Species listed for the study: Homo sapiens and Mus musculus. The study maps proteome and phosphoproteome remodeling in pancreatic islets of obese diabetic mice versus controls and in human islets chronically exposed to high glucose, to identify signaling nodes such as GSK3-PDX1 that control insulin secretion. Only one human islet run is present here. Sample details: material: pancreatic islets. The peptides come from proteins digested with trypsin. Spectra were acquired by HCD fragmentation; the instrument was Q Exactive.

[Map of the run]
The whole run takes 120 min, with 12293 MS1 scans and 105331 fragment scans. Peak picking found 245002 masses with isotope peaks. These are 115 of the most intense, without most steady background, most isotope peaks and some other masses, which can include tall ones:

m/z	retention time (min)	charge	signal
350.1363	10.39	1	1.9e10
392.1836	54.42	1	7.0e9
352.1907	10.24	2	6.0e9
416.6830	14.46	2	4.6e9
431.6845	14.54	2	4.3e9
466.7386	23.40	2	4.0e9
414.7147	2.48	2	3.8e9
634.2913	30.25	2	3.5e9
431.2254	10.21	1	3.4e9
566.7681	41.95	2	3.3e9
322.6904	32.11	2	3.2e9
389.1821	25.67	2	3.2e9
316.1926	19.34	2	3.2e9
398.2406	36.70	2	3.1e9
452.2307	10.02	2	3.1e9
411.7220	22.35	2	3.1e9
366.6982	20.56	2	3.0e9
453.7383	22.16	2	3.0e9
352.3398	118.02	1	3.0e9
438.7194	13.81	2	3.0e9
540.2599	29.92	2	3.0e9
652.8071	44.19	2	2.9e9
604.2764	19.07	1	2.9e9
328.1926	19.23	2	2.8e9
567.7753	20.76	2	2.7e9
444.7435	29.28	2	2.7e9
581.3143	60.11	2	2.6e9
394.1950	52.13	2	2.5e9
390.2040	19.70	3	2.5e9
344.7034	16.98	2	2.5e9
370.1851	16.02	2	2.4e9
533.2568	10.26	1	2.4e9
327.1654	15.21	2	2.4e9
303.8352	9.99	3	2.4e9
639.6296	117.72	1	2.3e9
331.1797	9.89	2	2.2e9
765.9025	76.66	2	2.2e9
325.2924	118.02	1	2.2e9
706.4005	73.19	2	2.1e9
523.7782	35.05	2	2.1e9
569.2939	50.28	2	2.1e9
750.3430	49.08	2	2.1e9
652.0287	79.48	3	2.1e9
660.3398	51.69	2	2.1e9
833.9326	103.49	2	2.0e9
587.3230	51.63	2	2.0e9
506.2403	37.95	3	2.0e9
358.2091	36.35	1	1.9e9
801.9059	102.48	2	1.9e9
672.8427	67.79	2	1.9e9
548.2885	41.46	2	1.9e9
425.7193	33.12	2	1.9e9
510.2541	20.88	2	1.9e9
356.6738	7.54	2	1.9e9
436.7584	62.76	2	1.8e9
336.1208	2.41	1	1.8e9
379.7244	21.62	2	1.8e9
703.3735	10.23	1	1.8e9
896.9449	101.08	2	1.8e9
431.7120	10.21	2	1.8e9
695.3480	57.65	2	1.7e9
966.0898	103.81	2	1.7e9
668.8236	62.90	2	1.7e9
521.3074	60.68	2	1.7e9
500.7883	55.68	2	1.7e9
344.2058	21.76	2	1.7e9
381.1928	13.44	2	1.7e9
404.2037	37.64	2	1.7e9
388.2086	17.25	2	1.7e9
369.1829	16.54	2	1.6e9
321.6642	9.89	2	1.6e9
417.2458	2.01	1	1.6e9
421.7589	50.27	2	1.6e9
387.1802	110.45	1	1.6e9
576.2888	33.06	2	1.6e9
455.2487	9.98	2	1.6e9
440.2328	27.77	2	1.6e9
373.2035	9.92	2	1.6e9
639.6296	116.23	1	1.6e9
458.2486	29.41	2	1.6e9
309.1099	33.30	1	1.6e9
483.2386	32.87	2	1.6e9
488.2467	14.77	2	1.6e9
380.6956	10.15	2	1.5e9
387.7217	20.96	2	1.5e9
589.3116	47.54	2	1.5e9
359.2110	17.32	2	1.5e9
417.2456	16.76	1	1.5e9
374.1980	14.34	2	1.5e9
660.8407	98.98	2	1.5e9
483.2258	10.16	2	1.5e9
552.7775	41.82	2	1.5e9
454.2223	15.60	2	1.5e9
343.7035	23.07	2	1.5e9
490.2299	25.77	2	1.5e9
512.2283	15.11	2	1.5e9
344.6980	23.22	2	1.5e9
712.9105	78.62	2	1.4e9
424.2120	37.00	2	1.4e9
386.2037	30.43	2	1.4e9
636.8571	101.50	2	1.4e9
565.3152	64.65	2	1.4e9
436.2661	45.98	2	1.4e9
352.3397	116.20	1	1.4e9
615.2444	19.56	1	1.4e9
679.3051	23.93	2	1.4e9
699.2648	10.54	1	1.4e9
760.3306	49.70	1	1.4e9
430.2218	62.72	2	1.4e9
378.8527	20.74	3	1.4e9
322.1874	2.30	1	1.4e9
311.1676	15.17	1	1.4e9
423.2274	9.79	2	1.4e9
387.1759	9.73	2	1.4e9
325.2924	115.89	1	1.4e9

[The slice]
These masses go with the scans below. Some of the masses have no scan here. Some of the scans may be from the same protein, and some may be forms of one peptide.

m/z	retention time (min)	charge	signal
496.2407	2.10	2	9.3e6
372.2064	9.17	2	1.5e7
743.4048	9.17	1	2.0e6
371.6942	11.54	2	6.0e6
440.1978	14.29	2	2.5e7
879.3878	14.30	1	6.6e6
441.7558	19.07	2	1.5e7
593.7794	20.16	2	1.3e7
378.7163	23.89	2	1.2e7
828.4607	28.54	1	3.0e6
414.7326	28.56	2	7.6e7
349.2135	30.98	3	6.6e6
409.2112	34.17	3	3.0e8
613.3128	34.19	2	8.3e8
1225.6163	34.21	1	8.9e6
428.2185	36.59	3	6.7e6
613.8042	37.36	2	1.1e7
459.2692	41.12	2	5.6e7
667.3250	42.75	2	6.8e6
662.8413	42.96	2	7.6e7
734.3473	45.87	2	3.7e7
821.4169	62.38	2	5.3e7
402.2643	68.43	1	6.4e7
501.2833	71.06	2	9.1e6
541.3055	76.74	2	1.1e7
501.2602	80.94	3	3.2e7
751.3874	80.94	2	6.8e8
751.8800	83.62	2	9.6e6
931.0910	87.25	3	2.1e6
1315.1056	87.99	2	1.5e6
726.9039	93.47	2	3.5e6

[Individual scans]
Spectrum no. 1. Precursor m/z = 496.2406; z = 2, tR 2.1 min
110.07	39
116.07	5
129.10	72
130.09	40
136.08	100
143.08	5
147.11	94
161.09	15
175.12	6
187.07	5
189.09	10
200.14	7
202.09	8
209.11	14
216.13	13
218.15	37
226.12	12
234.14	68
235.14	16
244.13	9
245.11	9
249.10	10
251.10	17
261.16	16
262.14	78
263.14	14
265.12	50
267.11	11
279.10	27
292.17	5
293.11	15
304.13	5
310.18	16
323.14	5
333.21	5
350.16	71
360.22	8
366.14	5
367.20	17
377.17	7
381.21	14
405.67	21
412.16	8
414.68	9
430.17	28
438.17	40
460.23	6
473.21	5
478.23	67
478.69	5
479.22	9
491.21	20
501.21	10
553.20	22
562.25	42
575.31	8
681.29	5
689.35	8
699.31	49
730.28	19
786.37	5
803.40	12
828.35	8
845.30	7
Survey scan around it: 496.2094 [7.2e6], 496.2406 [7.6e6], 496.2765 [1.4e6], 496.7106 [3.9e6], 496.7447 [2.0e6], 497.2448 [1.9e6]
Shortlist:
1. TSNNSQVNK, probability 90%
Protein: Serine incorporator 1 (SERINC1, Q9NRX5)
Annotation:
110.07	39	?
116.07	5	?
129.10	72	y1-H2O
130.09	40	y1-NH3
136.08	100	?
143.08	5	?
147.11	94	y1
161.09	15	a2
175.12	6	?
187.07	5	?
189.09	10	b2
200.14	7	?
202.09	8	?
209.11	14	?
216.13	13	?
218.15	37	?
226.12	12	?
234.14	68	?
235.14	16	?
244.13	9	y2-NH3
245.11	9	?
249.10	10	?
251.10	17	?
261.16	16	y2
262.14	78	?
263.14	14	?
265.12	50	?
267.11	11	?
279.10	27	?
292.17	5	?
293.11	15	?
304.13	5	?
310.18	16	?
323.14	5	?
333.21	5	?
350.16	71	?
360.22	8	y3
366.14	5	?
367.20	17	?
377.17	7	?
381.21	14	?
405.67	21	?
412.16	8	?
414.68	9	?
430.17	28	?
438.17	40	?
460.23	6	?
473.21	5	?
478.23	67	?
478.69	5	?
479.22	9	?
491.21	20	?
501.21	10	?
553.20	22	?
562.25	42	?
575.31	8	y5
681.29	5	?
689.35	8	y6
699.31	49	?
730.28	19	?
786.37	5	y7-NH3
803.40	12	y7
828.35	8	b8-NH3
845.30	7	?
Probable co-eluting peptide: YEHANDDK, 2+, precursor 496.21. Ions: y2 262.14, b2 293.11, y3 377.17, b3 430.17, y4 491.21, b4 501.21, y5 562.25, y6 699.31, b6 730.28, b7 845.30

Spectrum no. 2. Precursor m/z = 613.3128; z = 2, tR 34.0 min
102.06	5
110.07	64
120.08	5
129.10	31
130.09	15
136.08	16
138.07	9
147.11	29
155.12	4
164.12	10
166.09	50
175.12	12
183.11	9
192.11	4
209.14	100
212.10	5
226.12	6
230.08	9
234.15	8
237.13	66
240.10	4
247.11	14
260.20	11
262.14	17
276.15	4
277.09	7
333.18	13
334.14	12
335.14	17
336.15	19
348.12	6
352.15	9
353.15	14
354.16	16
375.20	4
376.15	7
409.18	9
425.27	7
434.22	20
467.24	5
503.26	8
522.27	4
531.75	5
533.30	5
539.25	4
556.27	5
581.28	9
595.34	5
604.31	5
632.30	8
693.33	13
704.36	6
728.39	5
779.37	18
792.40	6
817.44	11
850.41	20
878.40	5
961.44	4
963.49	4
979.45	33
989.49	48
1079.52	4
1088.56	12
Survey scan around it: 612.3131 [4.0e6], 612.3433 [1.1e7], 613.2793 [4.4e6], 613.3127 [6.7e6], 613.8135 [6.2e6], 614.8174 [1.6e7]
Shortlist:
1. HVGDLGNVTADK, probability 99%
Protein: Superoxide dismutase [Cu-Zn] (SOD1, P00441)
Annotation:
102.06	5	?
110.07	64	immonium H
120.08	5	?
129.10	31	y1-H2O
130.09	15	y1-NH3
136.08	16	?
138.07	9	?
147.11	29	y1
155.12	4	?
164.12	10	?
166.09	50	?
175.12	12	?
183.11	9	?
192.11	4	?
209.14	100	a2
212.10	5	?
226.12	6	?
230.08	9	?
234.15	8	?
237.13	66	b2
240.10	4	?
247.11	14	?
260.20	11	?
262.14	17	y2
276.15	4	b3-H2O
277.09	7	?
333.18	13	y3
334.14	12	?
335.14	17	?
336.15	19	?
348.12	6	?
352.15	9	?
353.15	14	?
354.16	16	?
375.20	4	?
376.15	7	?
409.18	9	b4
425.27	7	?
434.22	20	y4
467.24	5	?
503.26	8	?
522.27	4	b5
531.75	5	b11-NH3^2
533.30	5	y5
539.25	4	?
556.27	5	?
581.28	9	?
595.34	5	?
604.31	5	precursor-H2O^2
632.30	8	?
693.33	13	b7
704.36	6	y7
728.39	5	?
779.37	18	?
792.40	6	b8
817.44	11	y8
850.41	20	?
878.40	5	?
961.44	4	?
963.49	4	?
979.45	33	?
989.49	48	y10
1079.52	4	b11
1088.56	12	y11
Probable co-eluting peptide: VM[Oxidation]EAFEQAER, 2+, precursor 613.28. Ions: y1 175.12, b2 247.11, y3 375.20, b3 376.15, y4 503.26, y5 632.30, y6 779.37, y7 850.41, y8 979.45

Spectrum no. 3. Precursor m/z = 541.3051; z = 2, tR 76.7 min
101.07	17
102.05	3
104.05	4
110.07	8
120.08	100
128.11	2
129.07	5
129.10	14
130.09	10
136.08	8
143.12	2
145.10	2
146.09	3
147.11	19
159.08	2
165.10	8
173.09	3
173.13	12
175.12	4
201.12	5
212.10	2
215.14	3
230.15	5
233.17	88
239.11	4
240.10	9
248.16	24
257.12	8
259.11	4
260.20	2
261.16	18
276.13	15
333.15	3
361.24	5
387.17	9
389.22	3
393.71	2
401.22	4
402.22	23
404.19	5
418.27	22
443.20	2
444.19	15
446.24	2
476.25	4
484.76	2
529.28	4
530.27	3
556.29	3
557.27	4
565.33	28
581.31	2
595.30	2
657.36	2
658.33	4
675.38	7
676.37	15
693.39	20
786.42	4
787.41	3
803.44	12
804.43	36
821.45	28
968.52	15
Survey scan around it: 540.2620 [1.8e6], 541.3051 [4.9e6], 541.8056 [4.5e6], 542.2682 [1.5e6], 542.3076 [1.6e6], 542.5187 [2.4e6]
Shortlist:
1. LFQQFGLTK, probability 99%
Protein: Protein disulfide-isomerase A2 (PDIA2, Q13087)
Annotation:
101.07	17	immonium Q
102.05	3	?
104.05	4	?
110.07	8	?
120.08	100	immonium F
128.11	2	?
129.07	5	?
129.10	14	y1-H2O
130.09	10	y1-NH3
136.08	8	?
143.12	2	?
145.10	2	?
146.09	3	?
147.11	19	y1
159.08	2	?
165.10	8	?
173.09	3	?
173.13	12	?
175.12	4	?
201.12	5	y4-NH3^2
212.10	2	?
215.14	3	LT internal
230.15	5	y2-H2O
233.17	88	a2
239.11	4	?
240.10	9	?
248.16	24	y2
257.12	8	QQ internal
259.11	4	?
260.20	2	?
261.16	18	b2
276.13	15	FQ internal
333.15	3	QFG internal
361.24	5	y3
387.17	9	?
389.22	3	b3
393.71	2	?
401.22	4	?
402.22	23	y7-H2O^2
404.19	5	FQQ internal
418.27	22	y4
443.20	2	?
444.19	15	?
446.24	2	QFGL internal
476.25	4	y8-NH3^2
484.76	2	y8^2
529.28	4	?
530.27	3	?
556.29	3	?
557.27	4	?
565.33	28	y5
581.31	2	?
595.30	2	?
657.36	2	?
658.33	4	?
675.38	7	y6-H2O
676.37	15	y6-NH3
693.39	20	y6
786.42	4	?
787.41	3	?
803.44	12	y7-H2O
804.43	36	y7-NH3
821.45	28	y7
968.52	15	y8

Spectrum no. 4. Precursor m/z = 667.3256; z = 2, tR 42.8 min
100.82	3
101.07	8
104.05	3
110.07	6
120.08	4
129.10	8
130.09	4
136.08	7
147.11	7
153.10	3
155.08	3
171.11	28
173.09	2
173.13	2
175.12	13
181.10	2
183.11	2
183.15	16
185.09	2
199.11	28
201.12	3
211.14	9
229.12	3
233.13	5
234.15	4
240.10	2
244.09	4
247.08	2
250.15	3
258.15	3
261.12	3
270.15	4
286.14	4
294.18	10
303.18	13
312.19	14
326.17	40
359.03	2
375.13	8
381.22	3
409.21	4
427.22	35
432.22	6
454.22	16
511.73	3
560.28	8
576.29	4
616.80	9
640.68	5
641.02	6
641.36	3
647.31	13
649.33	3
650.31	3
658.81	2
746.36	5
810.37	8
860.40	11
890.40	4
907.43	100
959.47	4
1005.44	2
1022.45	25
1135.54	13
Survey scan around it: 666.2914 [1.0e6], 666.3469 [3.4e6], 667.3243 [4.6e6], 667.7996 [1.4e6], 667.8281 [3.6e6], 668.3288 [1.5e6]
Shortlist:
1. TPLDPYSQEQR, probability 99%
Protein: Engulfment and cell motility protein 3 (ELMO3, Q96BJ8)
Annotation:
100.82	3	?
101.07	8	immonium Q
104.05	3	?
110.07	6	?
120.08	4	?
129.10	8	?
130.09	4	?
136.08	7	immonium Y
147.11	7	?
153.10	3	?
155.08	3	?
171.11	28	a2
173.09	2	?
173.13	2	?
175.12	13	y1
181.10	2	b2-H2O
183.11	2	?
183.15	16	PL-CO internal
185.09	2	?
199.11	28	b2
201.12	3	LD-CO internal
211.14	9	PL internal
229.12	3	LD internal
233.13	5	PY-CO internal
234.15	4	?
240.10	2	?
244.09	4	?
247.08	2	?
250.15	3	?
258.15	3	?
261.12	3	PY internal
270.15	4	?
286.14	4	?
294.18	10	b3-H2O
303.18	13	y2
312.19	14	b3
326.17	40	PLD internal
359.03	2	?
375.13	8	?
381.22	3	?
409.21	4	b4-H2O
427.22	35	b4
432.22	6	y3
454.22	16	y7^2
511.73	3	y8^2
560.28	8	y4
576.29	4	?
616.80	9	y10^2
640.68	5	?
641.02	6	?
641.36	3	?
647.31	13	y5
649.33	3	?
650.31	3	?
658.81	2	precursor-NH3^2
746.36	5	?
810.37	8	y6
860.40	11	?
890.40	4	y7-NH3
907.43	100	y7
959.47	4	?
1005.44	2	?
1022.45	25	y8
1135.54	13	y9

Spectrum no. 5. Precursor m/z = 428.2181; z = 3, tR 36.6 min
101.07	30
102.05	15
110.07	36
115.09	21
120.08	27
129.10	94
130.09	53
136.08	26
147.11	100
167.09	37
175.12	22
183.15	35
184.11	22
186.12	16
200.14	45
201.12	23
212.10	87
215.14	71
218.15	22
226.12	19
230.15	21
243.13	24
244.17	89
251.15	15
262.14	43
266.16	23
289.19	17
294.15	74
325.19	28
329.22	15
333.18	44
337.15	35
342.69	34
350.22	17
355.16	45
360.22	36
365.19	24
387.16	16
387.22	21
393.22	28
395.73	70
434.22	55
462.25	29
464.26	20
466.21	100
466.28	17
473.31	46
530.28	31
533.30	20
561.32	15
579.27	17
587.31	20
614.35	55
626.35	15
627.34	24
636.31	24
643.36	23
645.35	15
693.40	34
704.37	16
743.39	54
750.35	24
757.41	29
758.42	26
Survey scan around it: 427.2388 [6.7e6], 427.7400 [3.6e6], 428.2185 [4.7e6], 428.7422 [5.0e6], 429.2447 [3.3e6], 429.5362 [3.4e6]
Shortlist:
1. H[Carbamidomethyl]VGDLGNVTADK, probability 50%
2. [Carbamidomethyl]-HVGDLGNVTADK, probability 25%
3. something unlisted, probability 25%
The site of the modification is ambiguous.
Protein: Superoxide dismutase [Cu-Zn] (SOD1, P00441), if the peptide is right
Annotation for the first candidate:
101.07	30	?
102.05	15	?
110.07	36	immonium H
115.09	21	?
120.08	27	?
129.10	94	y1-H2O
130.09	53	y1-NH3
136.08	26	?
147.11	100	y1
167.09	37	y3^2
175.12	22	?
183.15	35	?
184.11	22	?
186.12	16	?
200.14	45	?
201.12	23	?
212.10	87	?
215.14	71	?
218.15	22	?
226.12	19	?
230.15	21	?
243.13	24	?
244.17	89	?
251.15	15	?
262.14	43	y2
266.16	23	a2
289.19	17	?
294.15	74	b2
325.19	28	?
329.22	15	?
333.18	44	y3
337.15	35	?
342.69	34	?
350.22	17	?
355.16	45	?
360.22	36	?
365.19	24	?
387.16	16	?
387.22	21	?
393.22	28	?
395.73	70	?
434.22	55	y4
462.25	29	?
464.26	20	?
466.21	100	b4
466.28	17	?
473.31	46	?
530.28	31	?
533.30	20	y5
561.32	15	?
579.27	17	?
587.31	20	?
614.35	55	?
626.35	15	?
627.34	24	?
636.31	24	b6
643.36	23	?
645.35	15	?
693.40	34	?
704.37	16	y7
743.39	54	?
750.35	24	b7
757.41	29	?
758.42	26	?

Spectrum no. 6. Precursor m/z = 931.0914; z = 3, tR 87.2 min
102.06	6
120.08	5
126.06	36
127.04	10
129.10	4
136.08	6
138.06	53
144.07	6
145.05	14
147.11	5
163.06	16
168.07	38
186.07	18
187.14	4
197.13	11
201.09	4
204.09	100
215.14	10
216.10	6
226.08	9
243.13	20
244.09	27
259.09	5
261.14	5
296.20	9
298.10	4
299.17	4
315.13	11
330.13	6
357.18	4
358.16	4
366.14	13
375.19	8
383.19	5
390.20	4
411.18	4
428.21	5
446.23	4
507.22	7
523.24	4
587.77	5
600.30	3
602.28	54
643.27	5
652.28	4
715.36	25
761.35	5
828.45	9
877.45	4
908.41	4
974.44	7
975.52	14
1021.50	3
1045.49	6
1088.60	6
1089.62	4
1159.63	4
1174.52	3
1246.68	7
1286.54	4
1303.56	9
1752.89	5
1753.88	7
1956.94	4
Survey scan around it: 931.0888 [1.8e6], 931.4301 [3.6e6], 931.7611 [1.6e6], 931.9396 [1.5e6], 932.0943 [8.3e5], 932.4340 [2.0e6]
Shortlist: none found

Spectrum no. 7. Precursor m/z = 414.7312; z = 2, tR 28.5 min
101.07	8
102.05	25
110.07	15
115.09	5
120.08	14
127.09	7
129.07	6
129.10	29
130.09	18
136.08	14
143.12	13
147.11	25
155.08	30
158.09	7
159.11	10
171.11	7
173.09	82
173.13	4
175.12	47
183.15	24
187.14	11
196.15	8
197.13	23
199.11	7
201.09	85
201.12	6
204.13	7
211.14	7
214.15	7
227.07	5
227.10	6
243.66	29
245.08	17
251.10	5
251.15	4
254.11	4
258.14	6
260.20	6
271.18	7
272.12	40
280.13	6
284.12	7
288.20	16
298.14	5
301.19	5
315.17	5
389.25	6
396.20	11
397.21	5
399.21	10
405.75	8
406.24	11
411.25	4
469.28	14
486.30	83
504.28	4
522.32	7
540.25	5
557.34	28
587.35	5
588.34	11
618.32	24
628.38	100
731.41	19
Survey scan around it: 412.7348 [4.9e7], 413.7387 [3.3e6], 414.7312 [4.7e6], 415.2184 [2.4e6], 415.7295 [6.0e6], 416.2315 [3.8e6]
Shortlist:
1. AEAAPTLR, probability 99%
Protein: Protein disulfide-isomerase A2 (PDIA2, Q13087)
Annotation:
101.07	8	?
102.05	25	immonium E
110.07	15	?
115.09	5	?
120.08	14	?
127.09	7	?
129.07	6	?
129.10	29	?
130.09	18	?
136.08	14	?
143.12	13	?
147.11	25	?
155.08	30	?
158.09	7	y1-NH3
159.11	10	?
171.11	7	PT-CO internal
173.09	82	a2
173.13	4	?
175.12	47	y1
183.15	24	?
187.14	11	?
196.15	8	?
197.13	23	?
199.11	7	PT internal
201.09	85	b2
201.12	6	?
204.13	7	?
211.14	7	?
214.15	7	?
227.07	5	?
227.10	6	?
243.66	29	y4^2
245.08	17	?
251.10	5	?
251.15	4	?
254.11	4	b3-H2O
258.14	6	?
260.20	6	?
271.18	7	y2-NH3
272.12	40	b3
280.13	6	?
284.12	7	?
288.20	16	y2
298.14	5	?
301.19	5	?
315.17	5	?
389.25	6	y3
396.20	11	?
397.21	5	?
399.21	10	?
405.75	8	?
406.24	11	?
411.25	4	?
469.28	14	y4-NH3
486.30	83	y4
504.28	4	?
522.32	7	?
540.25	5	?
557.34	28	y5
587.35	5	?
588.34	11	?
618.32	24	?
628.38	100	y6
731.41	19	?

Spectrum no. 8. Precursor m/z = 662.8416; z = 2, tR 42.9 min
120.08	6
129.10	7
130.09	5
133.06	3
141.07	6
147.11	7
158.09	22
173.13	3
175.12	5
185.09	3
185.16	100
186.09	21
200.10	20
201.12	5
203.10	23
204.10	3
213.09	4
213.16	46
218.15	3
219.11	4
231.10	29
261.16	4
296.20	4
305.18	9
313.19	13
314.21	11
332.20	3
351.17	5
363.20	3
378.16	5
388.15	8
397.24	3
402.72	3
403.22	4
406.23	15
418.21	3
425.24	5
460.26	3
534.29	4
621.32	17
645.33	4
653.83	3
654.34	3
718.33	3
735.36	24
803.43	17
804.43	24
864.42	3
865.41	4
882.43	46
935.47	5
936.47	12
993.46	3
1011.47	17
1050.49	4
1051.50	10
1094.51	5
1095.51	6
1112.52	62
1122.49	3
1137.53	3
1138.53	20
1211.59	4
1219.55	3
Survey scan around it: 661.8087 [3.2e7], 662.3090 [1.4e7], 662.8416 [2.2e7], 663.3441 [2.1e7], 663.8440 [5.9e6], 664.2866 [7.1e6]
Shortlist:
1. LVTEFNSQTSAK, probability 99%
Protein: Protein disulfide-isomerase A2 (PDIA2, Q13087)
Annotation:
120.08	6	immonium F
129.10	7	y1-H2O
130.09	5	y1-NH3
133.06	3	?
141.07	6	?
147.11	7	y1
158.09	22	?
173.13	3	?
175.12	5	?
185.09	3	?
185.16	100	a2
186.09	21	?
200.10	20	?
201.12	5	y2-NH3
203.10	23	TE-CO internal
204.10	3	?
213.09	4	TE-H2O internal
213.16	46	b2
218.15	3	y2
219.11	4	?
231.10	29	TE internal
261.16	4	?
296.20	4	b3-H2O
305.18	9	y3
313.19	13	?
314.21	11	b3
332.20	3	?
351.17	5	?
363.20	3	?
378.16	5	TEF internal
388.15	8	?
397.24	3	?
402.72	3	?
403.22	4	?
406.23	15	y4
418.21	3	?
425.24	5	b4-H2O
460.26	3	?
534.29	4	y5
621.32	17	y6
645.33	4	?
653.83	3	?
654.34	3	?
718.33	3	y7-NH3
735.36	24	y7
803.43	17	?
804.43	24	?
864.42	3	y8-H2O
865.41	4	y8-NH3
882.43	46	y8
935.47	5	?
936.47	12	?
993.46	3	y9-H2O
1011.47	17	y9
1050.49	4	?
1051.50	10	?
1094.51	5	y10-H2O
1095.51	6	y10-H2O isotope
1112.52	62	y10
1122.49	3	?
1137.53	3	?
1138.53	20	?
1211.59	4	y11
1219.55	3	?

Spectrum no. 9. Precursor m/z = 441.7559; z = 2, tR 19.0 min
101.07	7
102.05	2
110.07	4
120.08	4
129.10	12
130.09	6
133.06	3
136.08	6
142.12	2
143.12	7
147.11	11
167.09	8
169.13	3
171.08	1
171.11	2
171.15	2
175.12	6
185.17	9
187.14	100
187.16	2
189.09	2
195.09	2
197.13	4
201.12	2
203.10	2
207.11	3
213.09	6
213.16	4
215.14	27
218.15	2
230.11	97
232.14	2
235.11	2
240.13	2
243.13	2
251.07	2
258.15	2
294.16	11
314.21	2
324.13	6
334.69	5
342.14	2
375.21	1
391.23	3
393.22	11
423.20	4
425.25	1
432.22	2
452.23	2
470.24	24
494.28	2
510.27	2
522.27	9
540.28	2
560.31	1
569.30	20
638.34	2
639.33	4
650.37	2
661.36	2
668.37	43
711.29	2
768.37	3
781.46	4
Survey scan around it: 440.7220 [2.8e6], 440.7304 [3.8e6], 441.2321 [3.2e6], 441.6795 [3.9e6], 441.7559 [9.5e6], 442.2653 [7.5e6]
Shortlist:
1. TLVVH[Carbamidomethyl]EK, probability 75%
2. something unlisted, probability 25%
Protein: Superoxide dismutase [Cu-Zn] (SOD1, P00441), if the peptide is right
Annotation:
101.07	7	?
102.05	2	immonium E
110.07	4	immonium H
120.08	4	?
129.10	12	y1-H2O
130.09	6	y1-NH3
133.06	3	?
136.08	6	?
142.12	2	?
143.12	7	?
147.11	11	y1
167.09	8	?
169.13	3	?
171.08	1	?
171.11	2	?
171.15	2	?
175.12	6	?
185.17	9	LV-CO internal
187.14	100	a2
187.16	2	?
189.09	2	?
195.09	2	?
197.13	4	b2-H2O
201.12	2	?
203.10	2	?
207.11	3	?
213.09	6	?
213.16	4	LV internal
215.14	27	b2
218.15	2	?
230.11	97	?
232.14	2	?
235.11	2	?
240.13	2	?
243.13	2	?
251.07	2	?
258.15	2	y2-H2O
294.16	11	VH[Carbamidomethyl] internal
314.21	2	b3
324.13	6	H[Carbamidomethyl]E internal
334.69	5	y5^2
342.14	2	?
375.21	1	?
391.23	3	y6^2
393.22	11	VVH[Carbamidomethyl] internal
423.20	4	VH[Carbamidomethyl]E internal
425.25	1	?
432.22	2	?
452.23	2	?
470.24	24	y3
494.28	2	?
510.27	2	?
522.27	9	VVH[Carbamidomethyl]E internal
540.28	2	?
560.31	1	?
569.30	20	y4
638.34	2	?
639.33	4	?
650.37	2	y5-H2O
661.36	2	?
668.37	43	y5
711.29	2	?
768.37	3	?
781.46	4	y6

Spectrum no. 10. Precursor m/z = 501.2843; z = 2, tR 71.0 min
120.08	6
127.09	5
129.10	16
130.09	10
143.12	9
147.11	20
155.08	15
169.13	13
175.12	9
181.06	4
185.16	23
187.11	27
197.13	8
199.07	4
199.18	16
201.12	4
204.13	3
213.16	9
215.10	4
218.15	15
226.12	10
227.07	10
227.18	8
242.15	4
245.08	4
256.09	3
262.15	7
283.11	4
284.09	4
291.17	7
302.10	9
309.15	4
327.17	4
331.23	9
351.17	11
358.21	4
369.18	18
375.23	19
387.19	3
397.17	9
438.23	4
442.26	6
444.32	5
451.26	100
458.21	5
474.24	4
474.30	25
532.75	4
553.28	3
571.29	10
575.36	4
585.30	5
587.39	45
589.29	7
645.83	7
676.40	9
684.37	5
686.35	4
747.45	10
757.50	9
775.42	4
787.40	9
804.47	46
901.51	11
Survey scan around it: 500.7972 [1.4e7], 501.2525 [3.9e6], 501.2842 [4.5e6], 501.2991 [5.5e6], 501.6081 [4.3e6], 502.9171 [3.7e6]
Shortlist:
1. EDGILVLSR, probability 99%
Protein: Protein disulfide-isomerase A2 (PDIA2, Q13087)
Annotation:
120.08	6	?
127.09	5	?
129.10	16	?
130.09	10	?
143.12	9	?
147.11	20	?
155.08	15	?
169.13	13	?
175.12	9	y1
181.06	4	?
185.16	23	?
187.11	27	?
197.13	8	?
199.07	4	?
199.18	16	?
201.12	4	?
204.13	3	?
213.16	9	?
215.10	4	?
218.15	15	?
226.12	10	?
227.07	10	b2-H2O
227.18	8	?
242.15	4	?
245.08	4	b2
256.09	3	?
262.15	7	y2
283.11	4	?
284.09	4	b3-H2O
291.17	7	?
302.10	9	b3
309.15	4	?
327.17	4	?
331.23	9	?
351.17	11	?
358.21	4	y3-NH3
369.18	18	?
375.23	19	y3
387.19	3	?
397.17	9	b4-H2O
438.23	4	?
442.26	6	?
444.32	5	?
451.26	100	?
458.21	5	?
474.24	4	?
474.30	25	y4
532.75	4	?
553.28	3	?
571.29	10	?
575.36	4	?
585.30	5	?
587.39	45	y5
589.29	7	?
645.83	7	?
676.40	9	?
684.37	5	?
686.35	4	?
747.45	10	?
757.50	9	y7
775.42	4	?
787.40	9	?
804.47	46	?
901.51	11	?
Probable co-eluting peptide: VPGATMLLAK, 2+, precursor 500.80. Ions: y1 147.11, b2 197.13, y2 218.15, y3 331.23, y4 444.32, y5 575.36, y6 676.40, y7 747.45, y8 804.47, y9 901.51

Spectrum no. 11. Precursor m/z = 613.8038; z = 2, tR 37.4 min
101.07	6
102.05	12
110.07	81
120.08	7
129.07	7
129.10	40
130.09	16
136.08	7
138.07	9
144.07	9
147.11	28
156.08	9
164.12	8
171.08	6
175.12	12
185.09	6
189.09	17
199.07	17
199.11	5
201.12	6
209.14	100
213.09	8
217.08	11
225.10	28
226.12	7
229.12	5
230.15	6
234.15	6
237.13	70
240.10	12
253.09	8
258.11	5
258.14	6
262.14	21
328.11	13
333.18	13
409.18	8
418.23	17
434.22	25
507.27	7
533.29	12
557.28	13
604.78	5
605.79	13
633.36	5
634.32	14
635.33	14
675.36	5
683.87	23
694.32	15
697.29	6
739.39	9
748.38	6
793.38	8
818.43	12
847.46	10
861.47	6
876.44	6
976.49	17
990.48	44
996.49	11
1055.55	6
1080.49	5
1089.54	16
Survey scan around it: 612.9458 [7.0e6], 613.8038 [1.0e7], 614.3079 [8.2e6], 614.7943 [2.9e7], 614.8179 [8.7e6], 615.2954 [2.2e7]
Relative to scan 2, the neutral mass is about 0.98 Da heavier. The peaks in common include that scan's b2, b4, y1, y2, y3, y4 and y5. Moved by the same mass: scan 2's b7 to 694.32, b8 to 793.38, b11 to 1080.49, y8 to 818.43, y10 to 990.48.
Shortlist:
1. HVGDLGN[Deamidated]VTADK, probability 95%
Protein: Superoxide dismutase [Cu-Zn] (SOD1, P00441)
Annotation:
101.07	6	?
102.05	12	?
110.07	81	immonium H
120.08	7	?
129.07	7	?
129.10	40	y1-H2O
130.09	16	y1-NH3
136.08	7	?
138.07	9	?
144.07	9	?
147.11	28	y1
156.08	9	?
164.12	8	?
171.08	6	?
175.12	12	?
185.09	6	?
189.09	17	?
199.07	17	?
199.11	5	?
201.12	6	VT internal
209.14	100	a2
213.09	8	?
217.08	11	?
225.10	28	?
226.12	7	?
229.12	5	DL internal
230.15	6	?
234.15	6	?
237.13	70	b2
240.10	12	?
253.09	8	?
258.11	5	?
258.14	6	?
262.14	21	y2
328.11	13	?
333.18	13	y3
409.18	8	b4
418.23	17	?
434.22	25	y4
507.27	7	?
533.29	12	y5
557.28	13	?
604.78	5	?
605.79	13	?
633.36	5	?
634.32	14	?
635.33	14	?
675.36	5	?
683.87	23	?
694.32	15	b7
697.29	6	?
739.39	9	?
748.38	6	?
793.38	8	b8
818.43	12	y8
847.46	10	?
861.47	6	?
876.44	6	?
976.49	17	?
990.48	44	y10
996.49	11	?
1055.55	6	?
1080.49	5	b11
1089.54	16	y11

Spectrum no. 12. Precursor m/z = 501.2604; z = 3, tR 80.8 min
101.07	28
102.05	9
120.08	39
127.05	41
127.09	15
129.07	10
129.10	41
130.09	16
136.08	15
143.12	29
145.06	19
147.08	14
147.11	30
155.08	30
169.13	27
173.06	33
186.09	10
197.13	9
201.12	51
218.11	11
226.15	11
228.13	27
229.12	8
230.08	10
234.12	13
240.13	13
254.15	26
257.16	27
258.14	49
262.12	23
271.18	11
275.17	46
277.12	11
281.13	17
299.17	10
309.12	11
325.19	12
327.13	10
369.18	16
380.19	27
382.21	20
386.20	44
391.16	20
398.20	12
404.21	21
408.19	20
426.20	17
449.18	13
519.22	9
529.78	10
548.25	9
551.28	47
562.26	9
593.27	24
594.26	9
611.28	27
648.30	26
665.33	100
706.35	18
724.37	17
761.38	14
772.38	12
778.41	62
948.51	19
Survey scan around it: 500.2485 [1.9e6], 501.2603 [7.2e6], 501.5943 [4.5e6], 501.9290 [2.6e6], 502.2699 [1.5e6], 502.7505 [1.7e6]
Shortlist:
1. GDGPVQGIINFEQK, probability 99%
Protein: Superoxide dismutase [Cu-Zn] (SOD1, P00441)
Annotation:
101.07	28	immonium Q
102.05	9	immonium E
120.08	39	immonium F
127.05	41	?
127.09	15	GP-CO internal
129.07	10	?
129.10	41	y1-H2O
130.09	16	y1-NH3
136.08	15	?
143.12	29	?
145.06	19	a2
147.08	14	?
147.11	30	y1
155.08	30	GP internal
169.13	27	PV-CO internal
173.06	33	b2
186.09	10	QG internal
197.13	9	PV internal
201.12	51	?
218.11	11	?
226.15	11	?
228.13	27	VQ internal
229.12	8	?
230.08	10	b3
234.12	13	NF-CO internal
240.13	13	?
254.15	26	GPV internal
257.16	27	y2-H2O
258.14	49	y2-NH3
262.12	23	NF internal
271.18	11	?
275.17	46	y2
277.12	11	FE internal
281.13	17	?
299.17	10	QGI internal
309.12	11	b4-H2O
325.19	12	PVQ internal
327.13	10	b4
369.18	16	DGPV internal
380.19	27	?
382.21	20	GPVQ internal
386.20	44	y3-H2O
391.16	20	NFE internal
398.20	12	a5
404.21	21	y3
408.19	20	b5-H2O
426.20	17	b5
449.18	13	?
519.22	9	NFEQ internal
529.78	10	y9-H2O^2
548.25	9	?
551.28	47	y4
562.26	9	?
593.27	24	b7-H2O
594.26	9	?
611.28	27	b7
648.30	26	y5-NH3
665.33	100	y5
706.35	18	b8-H2O
724.37	17	b8
761.38	14	y6-NH3
772.38	12	?
778.41	62	y6
948.51	19	y8

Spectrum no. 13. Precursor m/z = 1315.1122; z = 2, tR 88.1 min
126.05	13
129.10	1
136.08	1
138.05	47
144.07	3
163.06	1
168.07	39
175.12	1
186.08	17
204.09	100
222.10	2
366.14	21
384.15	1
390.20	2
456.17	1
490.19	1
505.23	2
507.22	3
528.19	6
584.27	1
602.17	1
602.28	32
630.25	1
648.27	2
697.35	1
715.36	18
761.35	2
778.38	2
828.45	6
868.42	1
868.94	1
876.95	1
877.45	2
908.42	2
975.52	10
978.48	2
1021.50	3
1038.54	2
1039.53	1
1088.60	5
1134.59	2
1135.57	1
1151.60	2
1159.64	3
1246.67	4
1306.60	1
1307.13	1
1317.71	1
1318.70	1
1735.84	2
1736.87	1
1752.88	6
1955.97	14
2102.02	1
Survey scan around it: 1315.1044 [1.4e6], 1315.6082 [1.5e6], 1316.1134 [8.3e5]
Shortlist:
1. YTGN[Glycan:HexNAc2Hex2Fuc1]ASALFILPDQDK, probability 90%
Protein: Alpha-1-antichymotrypsin (SERPINA3, P01011)
Annotation:
126.05	13	?
129.10	1	y1-H2O
136.08	1	immonium Y
138.05	47	ox HexNAc fragment
144.07	3	ox HexNAc fragment
163.06	1	?
168.07	39	ox HexNAc-2H2O
175.12	1	?
186.08	17	ox HexNAc-H2O
204.09	100	ox HexNAc
222.10	2	?
366.14	21	ox HexHexNAc
384.15	1	?
390.20	2	y3
456.17	1	PDQD internal
490.19	1	b5-NH3
505.23	2	y4
507.22	3	b5
528.19	6	ox Hex2HexNAc
584.27	1	y5-H2O
602.17	1	?
602.28	32	y5
630.25	1	?
648.27	2	b7-NH3
697.35	1	y6-H2O
715.36	18	y6
761.35	2	b8-NH3
778.38	2	b8
828.45	6	y7
868.42	1	?
868.94	1	?
876.95	1	Y0^2
877.45	2	Y0^2 isotope
908.42	2	b9-NH3
975.52	10	y8
978.48	2	Y1^2
1021.50	3	b10-NH3
1038.54	2	?
1039.53	1	?
1088.60	5	y9
1134.59	2	b11-NH3
1135.57	1	?
1151.60	2	?
1159.64	3	y10
1246.67	4	y11
1306.60	1	?
1307.13	1	?
1317.71	1	y12
1318.70	1	?
1735.84	2	?
1736.87	1	?
1752.88	6	Y0
1955.97	14	Y1
2102.02	1	Y1+Fuc

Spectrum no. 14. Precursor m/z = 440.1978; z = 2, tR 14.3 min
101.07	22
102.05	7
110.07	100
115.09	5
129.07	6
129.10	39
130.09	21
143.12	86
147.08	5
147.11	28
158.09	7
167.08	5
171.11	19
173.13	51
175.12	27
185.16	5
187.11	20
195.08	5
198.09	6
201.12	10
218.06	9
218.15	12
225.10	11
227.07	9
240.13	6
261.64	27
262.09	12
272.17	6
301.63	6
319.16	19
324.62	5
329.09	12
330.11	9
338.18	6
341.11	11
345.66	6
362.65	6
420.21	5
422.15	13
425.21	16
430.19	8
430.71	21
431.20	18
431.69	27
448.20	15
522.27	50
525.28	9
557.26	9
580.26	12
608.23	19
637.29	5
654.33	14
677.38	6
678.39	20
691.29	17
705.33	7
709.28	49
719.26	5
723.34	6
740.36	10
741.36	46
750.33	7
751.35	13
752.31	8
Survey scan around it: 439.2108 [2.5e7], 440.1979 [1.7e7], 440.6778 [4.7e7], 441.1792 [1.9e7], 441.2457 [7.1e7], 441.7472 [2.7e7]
Shortlist:
1. GLTC[Carbamidomethyl]EGDK, probability 98%
Protein: Colipase (CLPS, P04118)
Annotation:
101.07	22	?
102.05	7	immonium E
110.07	100	?
115.09	5	?
129.07	6	?
129.10	39	y1-H2O
130.09	21	y1-NH3
143.12	86	a2
147.08	5	?
147.11	28	y1
158.09	7	?
167.08	5	?
171.11	19	b2
173.13	51	?
175.12	27	?
185.16	5	?
187.11	20	?
195.08	5	?
198.09	6	?
201.12	10	?
218.06	9	?
218.15	12	?
225.10	11	?
227.07	9	?
240.13	6	?
261.64	27	?
262.09	12	?
272.17	6	?
301.63	6	?
319.16	19	y3
324.62	5	?
329.09	12	?
330.11	9	?
338.18	6	?
341.11	11	?
345.66	6	?
362.65	6	?
420.21	5	?
422.15	13	?
425.21	16	?
430.19	8	y4-H2O
430.71	21	?
431.20	18	?
431.69	27	precursor-NH3^2
448.20	15	y4
522.27	50	?
525.28	9	?
557.26	9	?
580.26	12	?
608.23	19	y5
637.29	5	?
654.33	14	?
677.38	6	?
678.39	20	?
691.29	17	?
705.33	7	?
709.28	49	y6
719.26	5	?
723.34	6	?
740.36	10	?
741.36	46	?
750.33	7	?
751.35	13	?
752.31	8	?

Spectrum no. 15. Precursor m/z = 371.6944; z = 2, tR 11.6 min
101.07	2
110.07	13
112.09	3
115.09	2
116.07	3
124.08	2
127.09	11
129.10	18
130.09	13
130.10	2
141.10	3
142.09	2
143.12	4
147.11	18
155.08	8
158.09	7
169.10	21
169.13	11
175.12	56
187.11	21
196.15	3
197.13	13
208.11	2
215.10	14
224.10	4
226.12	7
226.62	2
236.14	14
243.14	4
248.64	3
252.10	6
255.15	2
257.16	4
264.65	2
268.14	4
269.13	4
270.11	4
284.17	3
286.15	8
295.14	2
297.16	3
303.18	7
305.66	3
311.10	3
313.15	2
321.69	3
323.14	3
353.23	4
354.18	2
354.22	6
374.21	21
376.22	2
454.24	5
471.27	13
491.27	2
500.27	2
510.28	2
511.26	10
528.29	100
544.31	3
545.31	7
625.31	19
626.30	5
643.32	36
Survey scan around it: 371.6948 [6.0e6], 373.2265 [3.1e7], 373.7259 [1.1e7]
Shortlist:
1. VDGPAQR, probability 99%
Protein: Protein disulfide-isomerase A2 (PDIA2, Q13087)
Annotation:
101.07	2	immonium Q
110.07	13	?
112.09	3	immonium R-NH3
115.09	2	?
116.07	3	?
124.08	2	?
127.09	11	GP-CO internal
129.10	18	?
130.09	13	?
130.10	2	?
141.10	3	PA-CO internal
142.09	2	?
143.12	4	?
147.11	18	?
155.08	8	GP internal
158.09	7	y1-NH3
169.10	21	PA internal
169.13	11	?
175.12	56	y1
187.11	21	a2
196.15	3	?
197.13	13	?
208.11	2	?
215.10	14	b2
224.10	4	?
226.12	7	GPA internal
226.62	2	?
236.14	14	y4^2
243.14	4	?
248.64	3	?
252.10	6	?
255.15	2	?
257.16	4	?
264.65	2	y5^2
268.14	4	?
269.13	4	?
270.11	4	DGP internal
284.17	3	?
286.15	8	y2-NH3
295.14	2	?
297.16	3	PAQ internal
303.18	7	y2
305.66	3	?
311.10	3	?
313.15	2	y6-H2O^2
321.69	3	?
323.14	3	?
353.23	4	?
354.18	2	GPAQ internal
354.22	6	?
374.21	21	y3
376.22	2	?
454.24	5	y4-NH3
471.27	13	y4
491.27	2	?
500.27	2	?
510.28	2	?
511.26	10	y5-NH3
528.29	100	y5
544.31	3	?
545.31	7	?
625.31	19	y6-H2O
626.30	5	?
643.32	36	y6

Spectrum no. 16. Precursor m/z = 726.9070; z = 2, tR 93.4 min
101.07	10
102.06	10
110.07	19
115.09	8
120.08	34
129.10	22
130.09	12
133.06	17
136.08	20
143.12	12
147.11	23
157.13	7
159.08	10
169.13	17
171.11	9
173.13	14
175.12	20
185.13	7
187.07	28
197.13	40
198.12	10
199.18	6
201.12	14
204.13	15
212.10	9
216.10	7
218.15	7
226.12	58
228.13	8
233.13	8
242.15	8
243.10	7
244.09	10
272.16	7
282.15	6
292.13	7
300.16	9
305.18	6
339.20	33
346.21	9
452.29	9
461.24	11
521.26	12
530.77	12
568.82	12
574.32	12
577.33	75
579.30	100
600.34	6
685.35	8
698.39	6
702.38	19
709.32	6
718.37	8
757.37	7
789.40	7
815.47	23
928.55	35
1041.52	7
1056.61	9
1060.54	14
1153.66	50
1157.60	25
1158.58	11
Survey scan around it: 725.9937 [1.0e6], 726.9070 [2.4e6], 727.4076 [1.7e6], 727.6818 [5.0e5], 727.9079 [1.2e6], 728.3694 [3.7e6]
Shortlist:
1. DAIPQLIQLDQAK, probability 99%
Protein: Engulfment and cell motility protein 3 (ELMO3, Q96BJ8)
Annotation:
101.07	10	immonium Q
102.06	10	?
110.07	19	?
115.09	8	?
120.08	34	?
129.10	22	y1-H2O
130.09	12	y1-NH3
133.06	17	?
136.08	20	?
143.12	12	?
147.11	23	y1
157.13	7	?
159.08	10	a2
169.13	17	?
171.11	9	?
173.13	14	?
175.12	20	?
185.13	7	?
187.07	28	b2
197.13	40	?
198.12	10	?
199.18	6	?
201.12	14	y2-NH3
204.13	15	?
212.10	9	?
216.10	7	?
218.15	7	y2
226.12	58	?
228.13	8	?
233.13	8	?
242.15	8	?
243.10	7	?
244.09	10	?
272.16	7	a3
282.15	6	b3-H2O
292.13	7	?
300.16	9	b3
305.18	6	?
339.20	33	IPQ internal
346.21	9	y3
452.29	9	IPQL internal
461.24	11	y4
521.26	12	?
530.77	12	?
568.82	12	y10-NH3^2
574.32	12	y5
577.33	75	y10^2
579.30	100	?
600.34	6	?
685.35	8	y6-NH3
698.39	6	?
702.38	19	y6
709.32	6	?
718.37	8	?
757.37	7	?
789.40	7	?
815.47	23	y7
928.55	35	y8
1041.52	7	?
1056.61	9	y9
1060.54	14	?
1153.66	50	y10
1157.60	25	?
1158.58	11	?

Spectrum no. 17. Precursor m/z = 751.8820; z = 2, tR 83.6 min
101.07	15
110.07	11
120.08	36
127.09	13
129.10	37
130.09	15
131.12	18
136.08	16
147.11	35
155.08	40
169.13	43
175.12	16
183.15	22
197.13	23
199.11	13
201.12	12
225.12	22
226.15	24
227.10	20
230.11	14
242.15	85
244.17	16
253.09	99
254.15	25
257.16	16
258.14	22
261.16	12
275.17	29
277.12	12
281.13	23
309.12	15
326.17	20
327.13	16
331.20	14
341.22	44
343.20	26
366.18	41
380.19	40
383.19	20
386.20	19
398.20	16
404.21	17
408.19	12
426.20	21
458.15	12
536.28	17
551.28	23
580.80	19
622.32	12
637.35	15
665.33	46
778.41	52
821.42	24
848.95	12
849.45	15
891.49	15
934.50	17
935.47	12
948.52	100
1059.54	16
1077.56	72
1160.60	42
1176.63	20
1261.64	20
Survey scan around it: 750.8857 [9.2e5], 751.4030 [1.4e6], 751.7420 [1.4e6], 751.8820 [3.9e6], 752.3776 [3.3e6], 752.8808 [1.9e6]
Against scan 12, the neutral mass is about 0.99 Da heavier. Shared peaks include that scan's b5, y1, y2, y3, y4, y5, y6 and y8.
Shortlist:
1. GDGPVQ[Deamidated]GIINFEQK, probability 99%
Protein: Superoxide dismutase [Cu-Zn] (SOD1, P00441)
Annotation:
101.07	15	immonium Q
110.07	11	?
120.08	36	immonium F
127.09	13	?
129.10	37	y1-H2O
130.09	15	y1-NH3
131.12	18	?
136.08	16	?
147.11	35	y1
155.08	40	?
169.13	43	?
175.12	16	?
183.15	22	?
197.13	23	?
199.11	13	?
201.12	12	?
225.12	22	?
226.15	24	?
227.10	20	?
230.11	14	?
242.15	85	?
244.17	16	?
253.09	99	?
254.15	25	GPV internal
257.16	16	y2-H2O
258.14	22	y2-NH3
261.16	12	?
275.17	29	y2
277.12	12	?
281.13	23	?
309.12	15	b4-H2O
326.17	20	PVQ[Deamidated] internal
327.13	16	b4
331.20	14	?
341.22	44	IIN internal
343.20	26	?
366.18	41	?
380.19	40	?
383.19	20	GPVQ[Deamidated] internal
386.20	19	y3-H2O
398.20	16	a5
404.21	17	y3
408.19	12	b5-H2O
426.20	21	b5
458.15	12	?
536.28	17	?
551.28	23	y4
580.80	19	?
622.32	12	?
637.35	15	y11^2
665.33	46	y5
778.41	52	y6
821.42	24	?
848.95	12	?
849.45	15	?
891.49	15	y7
934.50	17	?
935.47	12	?
948.52	100	y8
1059.54	16	y9-H2O
1077.56	72	y9
1160.60	42	?
1176.63	20	y10
1261.64	20	?

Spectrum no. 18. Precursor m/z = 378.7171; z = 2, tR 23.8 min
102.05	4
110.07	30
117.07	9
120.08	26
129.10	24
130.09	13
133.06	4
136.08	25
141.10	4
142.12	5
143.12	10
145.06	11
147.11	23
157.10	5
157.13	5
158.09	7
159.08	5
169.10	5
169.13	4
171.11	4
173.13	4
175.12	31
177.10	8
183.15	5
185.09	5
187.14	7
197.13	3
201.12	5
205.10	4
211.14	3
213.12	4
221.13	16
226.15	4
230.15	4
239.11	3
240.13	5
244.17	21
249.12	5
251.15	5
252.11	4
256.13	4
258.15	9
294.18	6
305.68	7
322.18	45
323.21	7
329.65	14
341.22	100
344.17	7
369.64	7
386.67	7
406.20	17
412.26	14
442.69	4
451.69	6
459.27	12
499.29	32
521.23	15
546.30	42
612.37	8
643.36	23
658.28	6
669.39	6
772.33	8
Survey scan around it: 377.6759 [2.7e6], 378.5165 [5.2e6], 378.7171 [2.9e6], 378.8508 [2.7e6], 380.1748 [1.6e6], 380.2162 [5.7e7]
Shortlist:
1. SGLSAPPK, probability 98%
Protein: Isoform 2 of NADH dehydrogenase [ubiquinone] flavoprotein 3, mitochondrial (NDUFV3, P56181-2) (or a close relative)
Annotation:
102.05	4	?
110.07	30	?
117.07	9	a2
120.08	26	?
129.10	24	y1-H2O
130.09	13	y1-NH3
133.06	4	?
136.08	25	?
141.10	4	?
142.12	5	?
143.12	10	?
145.06	11	b2
147.11	23	y1
157.10	5	?
157.13	5	?
158.09	7	?
159.08	5	?
169.10	5	?
169.13	4	?
171.11	4	?
173.13	4	?
175.12	31	?
177.10	8	?
183.15	5	?
185.09	5	?
187.14	7	?
197.13	3	?
201.12	5	?
205.10	4	?
211.14	3	?
213.12	4	?
221.13	16	?
226.15	4	y2-H2O
230.15	4	a3
239.11	3	?
240.13	5	b3-H2O
244.17	21	y2
249.12	5	?
251.15	5	?
252.11	4	?
256.13	4	SAP internal
258.15	9	b3
294.18	6	?
305.68	7	?
322.18	45	?
323.21	7	y3-H2O
329.65	14	?
341.22	100	y3
344.17	7	?
369.64	7	?
386.67	7	?
406.20	17	?
412.26	14	y4
442.69	4	?
451.69	6	?
459.27	12	?
499.29	32	y5
521.23	15	?
546.30	42	?
612.37	8	y6
643.36	23	?
658.28	6	?
669.39	6	y7
772.33	8	?

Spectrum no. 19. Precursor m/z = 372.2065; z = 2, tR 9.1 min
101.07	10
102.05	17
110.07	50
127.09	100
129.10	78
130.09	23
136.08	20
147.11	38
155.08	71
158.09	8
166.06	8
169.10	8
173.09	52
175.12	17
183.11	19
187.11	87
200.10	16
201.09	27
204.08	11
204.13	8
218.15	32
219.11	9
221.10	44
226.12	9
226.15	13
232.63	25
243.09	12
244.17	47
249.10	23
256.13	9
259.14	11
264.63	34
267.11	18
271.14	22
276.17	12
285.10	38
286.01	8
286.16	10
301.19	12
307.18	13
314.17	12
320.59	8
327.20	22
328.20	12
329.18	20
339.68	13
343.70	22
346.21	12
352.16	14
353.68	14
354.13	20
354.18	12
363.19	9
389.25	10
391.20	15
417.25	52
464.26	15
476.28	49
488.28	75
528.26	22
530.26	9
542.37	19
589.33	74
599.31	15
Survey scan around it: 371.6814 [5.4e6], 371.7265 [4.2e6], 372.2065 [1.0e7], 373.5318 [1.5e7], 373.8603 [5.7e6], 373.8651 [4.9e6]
Shortlist:
1. GPTAAQAK, probability 99%
Protein: Endothelial differentiation-related factor 1 (EDF1, O60869)
Annotation:
101.07	10	immonium Q
102.05	17	?
110.07	50	?
127.09	100	a2
129.10	78	y1-H2O
130.09	23	y1-NH3
136.08	20	?
147.11	38	y1
155.08	71	b2
158.09	8	?
166.06	8	?
169.10	8	?
173.09	52	?
175.12	17	?
183.11	19	?
187.11	87	?
200.10	16	?
201.09	27	?
204.08	11	?
204.13	8	?
218.15	32	y2
219.11	9	?
221.10	44	?
226.12	9	?
226.15	13	?
232.63	25	?
243.09	12	?
244.17	47	?
249.10	23	?
256.13	9	b3
259.14	11	?
264.63	34	?
267.11	18	?
271.14	22	AAQ internal
276.17	12	?
285.10	38	?
286.01	8	?
286.16	10	y6-H2O^2
301.19	12	?
307.18	13	?
314.17	12	?
320.59	8	?
327.20	22	?
328.20	12	y3-H2O
329.18	20	y3-NH3
339.68	13	?
343.70	22	y7^2
346.21	12	y3
352.16	14	?
353.68	14	?
354.13	20	?
354.18	12	?
363.19	9	?
389.25	10	?
391.20	15	?
417.25	52	y4
464.26	15	?
476.28	49	?
488.28	75	y5
528.26	22	?
530.26	9	?
542.37	19	?
589.33	74	y6
599.31	15	?

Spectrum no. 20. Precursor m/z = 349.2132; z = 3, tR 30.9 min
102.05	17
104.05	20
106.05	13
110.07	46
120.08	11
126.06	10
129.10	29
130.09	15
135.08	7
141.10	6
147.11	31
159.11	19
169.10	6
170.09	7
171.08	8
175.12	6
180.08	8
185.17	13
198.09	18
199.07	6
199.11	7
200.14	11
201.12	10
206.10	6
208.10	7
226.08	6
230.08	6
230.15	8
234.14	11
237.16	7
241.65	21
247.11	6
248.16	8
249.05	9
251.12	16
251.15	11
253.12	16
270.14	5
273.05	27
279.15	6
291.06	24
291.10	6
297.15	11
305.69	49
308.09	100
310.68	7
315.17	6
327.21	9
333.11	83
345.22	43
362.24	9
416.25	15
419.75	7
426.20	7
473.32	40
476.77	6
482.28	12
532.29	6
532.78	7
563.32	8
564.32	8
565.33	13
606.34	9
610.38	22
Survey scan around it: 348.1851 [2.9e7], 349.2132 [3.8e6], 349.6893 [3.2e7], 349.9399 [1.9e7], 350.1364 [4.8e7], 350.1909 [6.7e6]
Shortlist:
1. LVNLETTKK, probability 55%
2. TTEKKLPTK, probability 10%
3. something unlisted, probability 35%
Different peptides fit this precursor.
Protein: Protein disulfide-isomerase A2 (PDIA2, Q13087), if the peptide is right
Annotation for the first candidate:
102.05	17	immonium E
104.05	20	?
106.05	13	?
110.07	46	?
120.08	11	?
126.06	10	?
129.10	29	y1-H2O
130.09	15	y1-NH3
135.08	7	?
141.10	6	?
147.11	31	y1
159.11	19	?
169.10	6	?
170.09	7	?
171.08	8	?
175.12	6	?
180.08	8	?
185.17	13	a2
198.09	18	?
199.07	6	?
199.11	7	?
200.14	11	?
201.12	10	?
206.10	6	?
208.10	7	?
226.08	6	?
230.08	6	?
230.15	8	y4-H2O^2
234.14	11	?
237.16	7	?
241.65	21	?
247.11	6	?
248.16	8	?
249.05	9	?
251.12	16	?
251.15	11	?
253.12	16	?
270.14	5	?
273.05	27	?
279.15	6	?
291.06	24	?
291.10	6	?
297.15	11	?
305.69	49	?
308.09	100	?
310.68	7	?
315.17	6	?
327.21	9	b3
333.11	83	?
345.22	43	?
362.24	9	?
416.25	15	?
419.75	7	?
426.20	7	?
473.32	40	?
476.77	6	?
482.28	12	?
532.29	6	?
532.78	7	?
563.32	8	?
564.32	8	?
565.33	13	?
606.34	9	y5
610.38	22	?

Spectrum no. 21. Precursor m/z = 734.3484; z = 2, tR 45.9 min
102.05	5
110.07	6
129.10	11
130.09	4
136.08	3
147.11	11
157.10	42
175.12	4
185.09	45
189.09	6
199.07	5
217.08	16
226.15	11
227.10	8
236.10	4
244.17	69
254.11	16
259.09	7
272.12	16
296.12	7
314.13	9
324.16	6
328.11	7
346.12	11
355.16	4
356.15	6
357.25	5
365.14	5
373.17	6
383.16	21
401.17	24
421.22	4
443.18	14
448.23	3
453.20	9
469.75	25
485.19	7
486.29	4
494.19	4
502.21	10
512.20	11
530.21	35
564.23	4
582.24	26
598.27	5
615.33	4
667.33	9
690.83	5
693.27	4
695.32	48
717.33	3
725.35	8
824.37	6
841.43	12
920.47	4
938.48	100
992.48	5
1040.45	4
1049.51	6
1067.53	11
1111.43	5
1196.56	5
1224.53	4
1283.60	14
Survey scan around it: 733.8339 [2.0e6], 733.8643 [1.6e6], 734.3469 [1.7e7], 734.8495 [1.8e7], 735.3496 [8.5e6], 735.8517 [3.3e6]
Shortlist:
1. SPSEEPPEEEIPK, probability 99%
Protein: Protein disulfide-isomerase A2 (PDIA2, Q13087)
Annotation:
102.05	5	immonium E
110.07	6	?
129.10	11	y1-H2O
130.09	4	y1-NH3
136.08	3	?
147.11	11	y1
157.10	42	a2
175.12	4	?
185.09	45	b2
189.09	6	SE-CO internal
199.07	5	SE-H2O internal
217.08	16	SE internal
226.15	11	y2-H2O
227.10	8	EP internal
236.10	4	?
244.17	69	y2
254.11	16	b3-H2O
259.09	7	EE internal
272.12	16	b3
296.12	7	PSE-H2O internal
314.13	9	PSE internal
324.16	6	EPP internal
328.11	7	SEE-H2O internal
346.12	11	SEE internal
355.16	4	?
356.15	6	EEP internal
357.25	5	y3
365.14	5	?
373.17	6	a4
383.16	21	b4-H2O
401.17	24	b4
421.22	4	y7^2
443.18	14	PSEE internal
448.23	3	?
453.20	9	EEPP internal
469.75	25	y8^2
485.19	7	PEEE internal
486.29	4	y4
494.19	4	?
502.21	10	a5
512.20	11	b5-H2O
530.21	35	b5
564.23	4	?
582.24	26	PPEEE internal
598.27	5	PEEEI internal
615.33	4	y5
667.33	9	?
690.83	5	y12^2
693.27	4	?
695.32	48	PPEEEI internal
717.33	3	?
725.35	8	precursor-H2O^2
824.37	6	?
841.43	12	y7
920.47	4	y8-H2O
938.48	100	y8
992.48	5	?
1040.45	4	?
1049.51	6	y9-H2O
1067.53	11	y9
1111.43	5	b10
1196.56	5	y10
1224.53	4	b11
1283.60	14	y11

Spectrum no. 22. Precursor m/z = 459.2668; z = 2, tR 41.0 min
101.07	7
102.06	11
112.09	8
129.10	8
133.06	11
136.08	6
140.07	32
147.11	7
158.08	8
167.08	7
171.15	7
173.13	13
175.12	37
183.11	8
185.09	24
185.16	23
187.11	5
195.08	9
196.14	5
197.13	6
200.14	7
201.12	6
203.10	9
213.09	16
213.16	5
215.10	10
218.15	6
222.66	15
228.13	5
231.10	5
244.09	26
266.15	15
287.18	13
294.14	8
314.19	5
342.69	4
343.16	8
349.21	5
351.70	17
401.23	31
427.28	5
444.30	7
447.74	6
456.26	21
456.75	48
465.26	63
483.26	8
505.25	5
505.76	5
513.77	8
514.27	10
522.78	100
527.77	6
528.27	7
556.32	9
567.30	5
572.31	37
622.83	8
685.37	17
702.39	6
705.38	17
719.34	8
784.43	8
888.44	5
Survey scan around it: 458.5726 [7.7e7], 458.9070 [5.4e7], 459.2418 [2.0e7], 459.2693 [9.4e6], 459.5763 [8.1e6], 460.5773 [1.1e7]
Shortlist:
1. LVNLETTK, probability 85%
2. something unlisted, probability 15%
Protein: Protein disulfide-isomerase A2 (PDIA2, Q13087)
Annotation:
101.07	7	?
102.06	11	immonium E
112.09	8	?
129.10	8	y1-H2O
133.06	11	?
136.08	6	?
140.07	32	?
147.11	7	y1
158.08	8	?
167.08	7	?
171.15	7	?
173.13	13	?
175.12	37	?
183.11	8	?
185.09	24	?
185.16	23	a2
187.11	5	?
195.08	9	?
196.14	5	?
197.13	6	?
200.14	7	?
201.12	6	?
203.10	9	?
213.09	16	?
213.16	5	b2
215.10	10	?
218.15	6	?
222.66	15	?
228.13	5	?
231.10	5	?
244.09	26	?
266.15	15	?
287.18	13	?
294.14	8	?
314.19	5	?
342.69	4	?
343.16	8	?
349.21	5	y3
351.70	17	?
401.23	31	?
427.28	5	?
444.30	7	?
447.74	6	?
456.26	21	?
456.75	48	?
465.26	63	?
483.26	8	?
505.25	5	?
505.76	5	?
513.77	8	?
514.27	10	?
522.78	100	?
527.77	6	?
528.27	7	?
556.32	9	?
567.30	5	?
572.31	37	?
622.83	8	?
685.37	17	?
702.39	6	?
705.38	17	y6
719.34	8	?
784.43	8	?
888.44	5	?

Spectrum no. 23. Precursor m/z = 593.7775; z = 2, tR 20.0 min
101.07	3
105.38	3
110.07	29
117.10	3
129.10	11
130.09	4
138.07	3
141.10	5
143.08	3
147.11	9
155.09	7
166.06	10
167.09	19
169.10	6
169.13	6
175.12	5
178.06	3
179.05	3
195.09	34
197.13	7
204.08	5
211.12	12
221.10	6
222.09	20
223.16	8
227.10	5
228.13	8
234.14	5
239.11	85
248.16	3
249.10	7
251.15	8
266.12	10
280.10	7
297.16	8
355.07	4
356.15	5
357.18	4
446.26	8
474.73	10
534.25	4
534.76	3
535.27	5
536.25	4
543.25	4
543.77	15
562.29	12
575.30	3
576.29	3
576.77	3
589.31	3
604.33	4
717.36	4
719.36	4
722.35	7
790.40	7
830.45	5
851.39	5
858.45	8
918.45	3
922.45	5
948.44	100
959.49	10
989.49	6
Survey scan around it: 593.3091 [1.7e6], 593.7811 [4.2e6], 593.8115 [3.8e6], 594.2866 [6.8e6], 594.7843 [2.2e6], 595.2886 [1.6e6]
Shortlist:
1. THPEEYTGPR, probability 99%
Protein: Protein disulfide-isomerase A2 (PDIA2, Q13087)
Annotation:
101.07	3	?
105.38	3	?
110.07	29	immonium H
117.10	3	?
129.10	11	?
130.09	4	?
138.07	3	?
141.10	5	?
143.08	3	?
147.11	9	?
155.09	7	?
166.06	10	?
167.09	19	?
169.10	6	?
169.13	6	?
175.12	5	y1
178.06	3	?
179.05	3	?
195.09	34	?
197.13	7	?
204.08	5	?
211.12	12	a2
221.10	6	b2-H2O
222.09	20	?
223.16	8	?
227.10	5	PE internal
228.13	8	?
234.14	5	?
239.11	85	b2
248.16	3	?
249.10	7	?
251.15	8	?
266.12	10	?
280.10	7	?
297.16	8	y5^2
355.07	4	?
356.15	5	PEE internal
357.18	4	?
446.26	8	?
474.73	10	y8^2
534.25	4	y9-H2O^2
534.76	3	?
535.27	5	?
536.25	4	?
543.25	4	y9^2
543.77	15	?
562.29	12	?
575.30	3	?
576.29	3	?
576.77	3	?
589.31	3	?
604.33	4	?
717.36	4	?
719.36	4	?
722.35	7	y6
790.40	7	?
830.45	5	?
851.39	5	y7
858.45	8	?
918.45	3	?
922.45	5	?
948.44	100	y8
959.49	10	?
989.49	6	?

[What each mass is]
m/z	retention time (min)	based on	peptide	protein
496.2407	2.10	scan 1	TSNNSQVNK	SERINC1
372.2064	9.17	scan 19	GPTAAQAK	EDF1
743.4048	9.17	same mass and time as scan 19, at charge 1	GPTAAQAK	EDF1
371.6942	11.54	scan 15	VDGPAQR	PDIA2
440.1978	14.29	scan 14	GLTC[Carbamidomethyl]EGDK	CLPS
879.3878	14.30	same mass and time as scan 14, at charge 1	GLTC[Carbamidomethyl]EGDK	CLPS
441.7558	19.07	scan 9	TLVVH[Carbamidomethyl]EK (uncertain)	SOD1, if the peptide is right
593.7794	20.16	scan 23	THPEEYTGPR	PDIA2
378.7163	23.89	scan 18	SGLSAPPK	NDUFV3 (or a close relative)
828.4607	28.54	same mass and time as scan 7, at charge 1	AEAAPTLR	PDIA2
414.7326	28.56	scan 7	AEAAPTLR	PDIA2
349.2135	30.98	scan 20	LVNLETTKK (uncertain)	PDIA2, if the peptide is right
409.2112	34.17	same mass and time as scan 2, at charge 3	HVGDLGNVTADK	SOD1
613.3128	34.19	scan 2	HVGDLGNVTADK	SOD1
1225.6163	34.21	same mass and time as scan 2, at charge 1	HVGDLGNVTADK	SOD1
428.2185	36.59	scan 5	H[Carbamidomethyl]VGDLGNVTADK (only a guess)	SOD1, if the peptide is right
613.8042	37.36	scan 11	HVGDLGN[Deamidated]VTADK	SOD1
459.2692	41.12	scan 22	LVNLETTK	PDIA2
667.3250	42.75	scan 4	TPLDPYSQEQR	ELMO3
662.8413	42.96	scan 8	LVTEFNSQTSAK	PDIA2
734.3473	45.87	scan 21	SPSEEPPEEEIPK	PDIA2
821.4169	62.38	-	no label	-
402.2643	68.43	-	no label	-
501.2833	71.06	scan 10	EDGILVLSR	PDIA2
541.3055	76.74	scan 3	LFQQFGLTK	PDIA2
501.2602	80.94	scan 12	GDGPVQGIINFEQK	SOD1
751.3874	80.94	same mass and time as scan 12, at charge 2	GDGPVQGIINFEQK	SOD1
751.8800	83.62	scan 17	GDGPVQ[Deamidated]GIINFEQK	SOD1
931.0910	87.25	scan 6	no label	-
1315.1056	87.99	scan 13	YTGN[Glycan:HexNAc2Hex2Fuc1]ASALFILPDQDK	SERPINA3
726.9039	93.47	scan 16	DAIPQLIQLDQAK	ELMO3

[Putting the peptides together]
- Scans 2, 11, 12 and 17: 2 peptides of Superoxide dismutase [Cu-Zn] (SOD1, P00441). These scans cover residues 11-24 and 81-92 of its 154 residues. Scans 5 and 9 may belong here too.
- Scans 3, 7, 8, 10, 15, 21, 22 and 23: 8 peptides of Protein disulfide-isomerase A2 (PDIA2, Q13087). These scans cover residues 28-49, 100-106, 129-138, 210-218, 258-269 and 330-345 of its 525 residues. Scan 20 may belong here too.
- Scans 4 and 16: 2 peptides of Engulfment and cell motility protein 3 (ELMO3, Q96BJ8). These scans cover residues 16-28 and 299-309 of its 720 residues.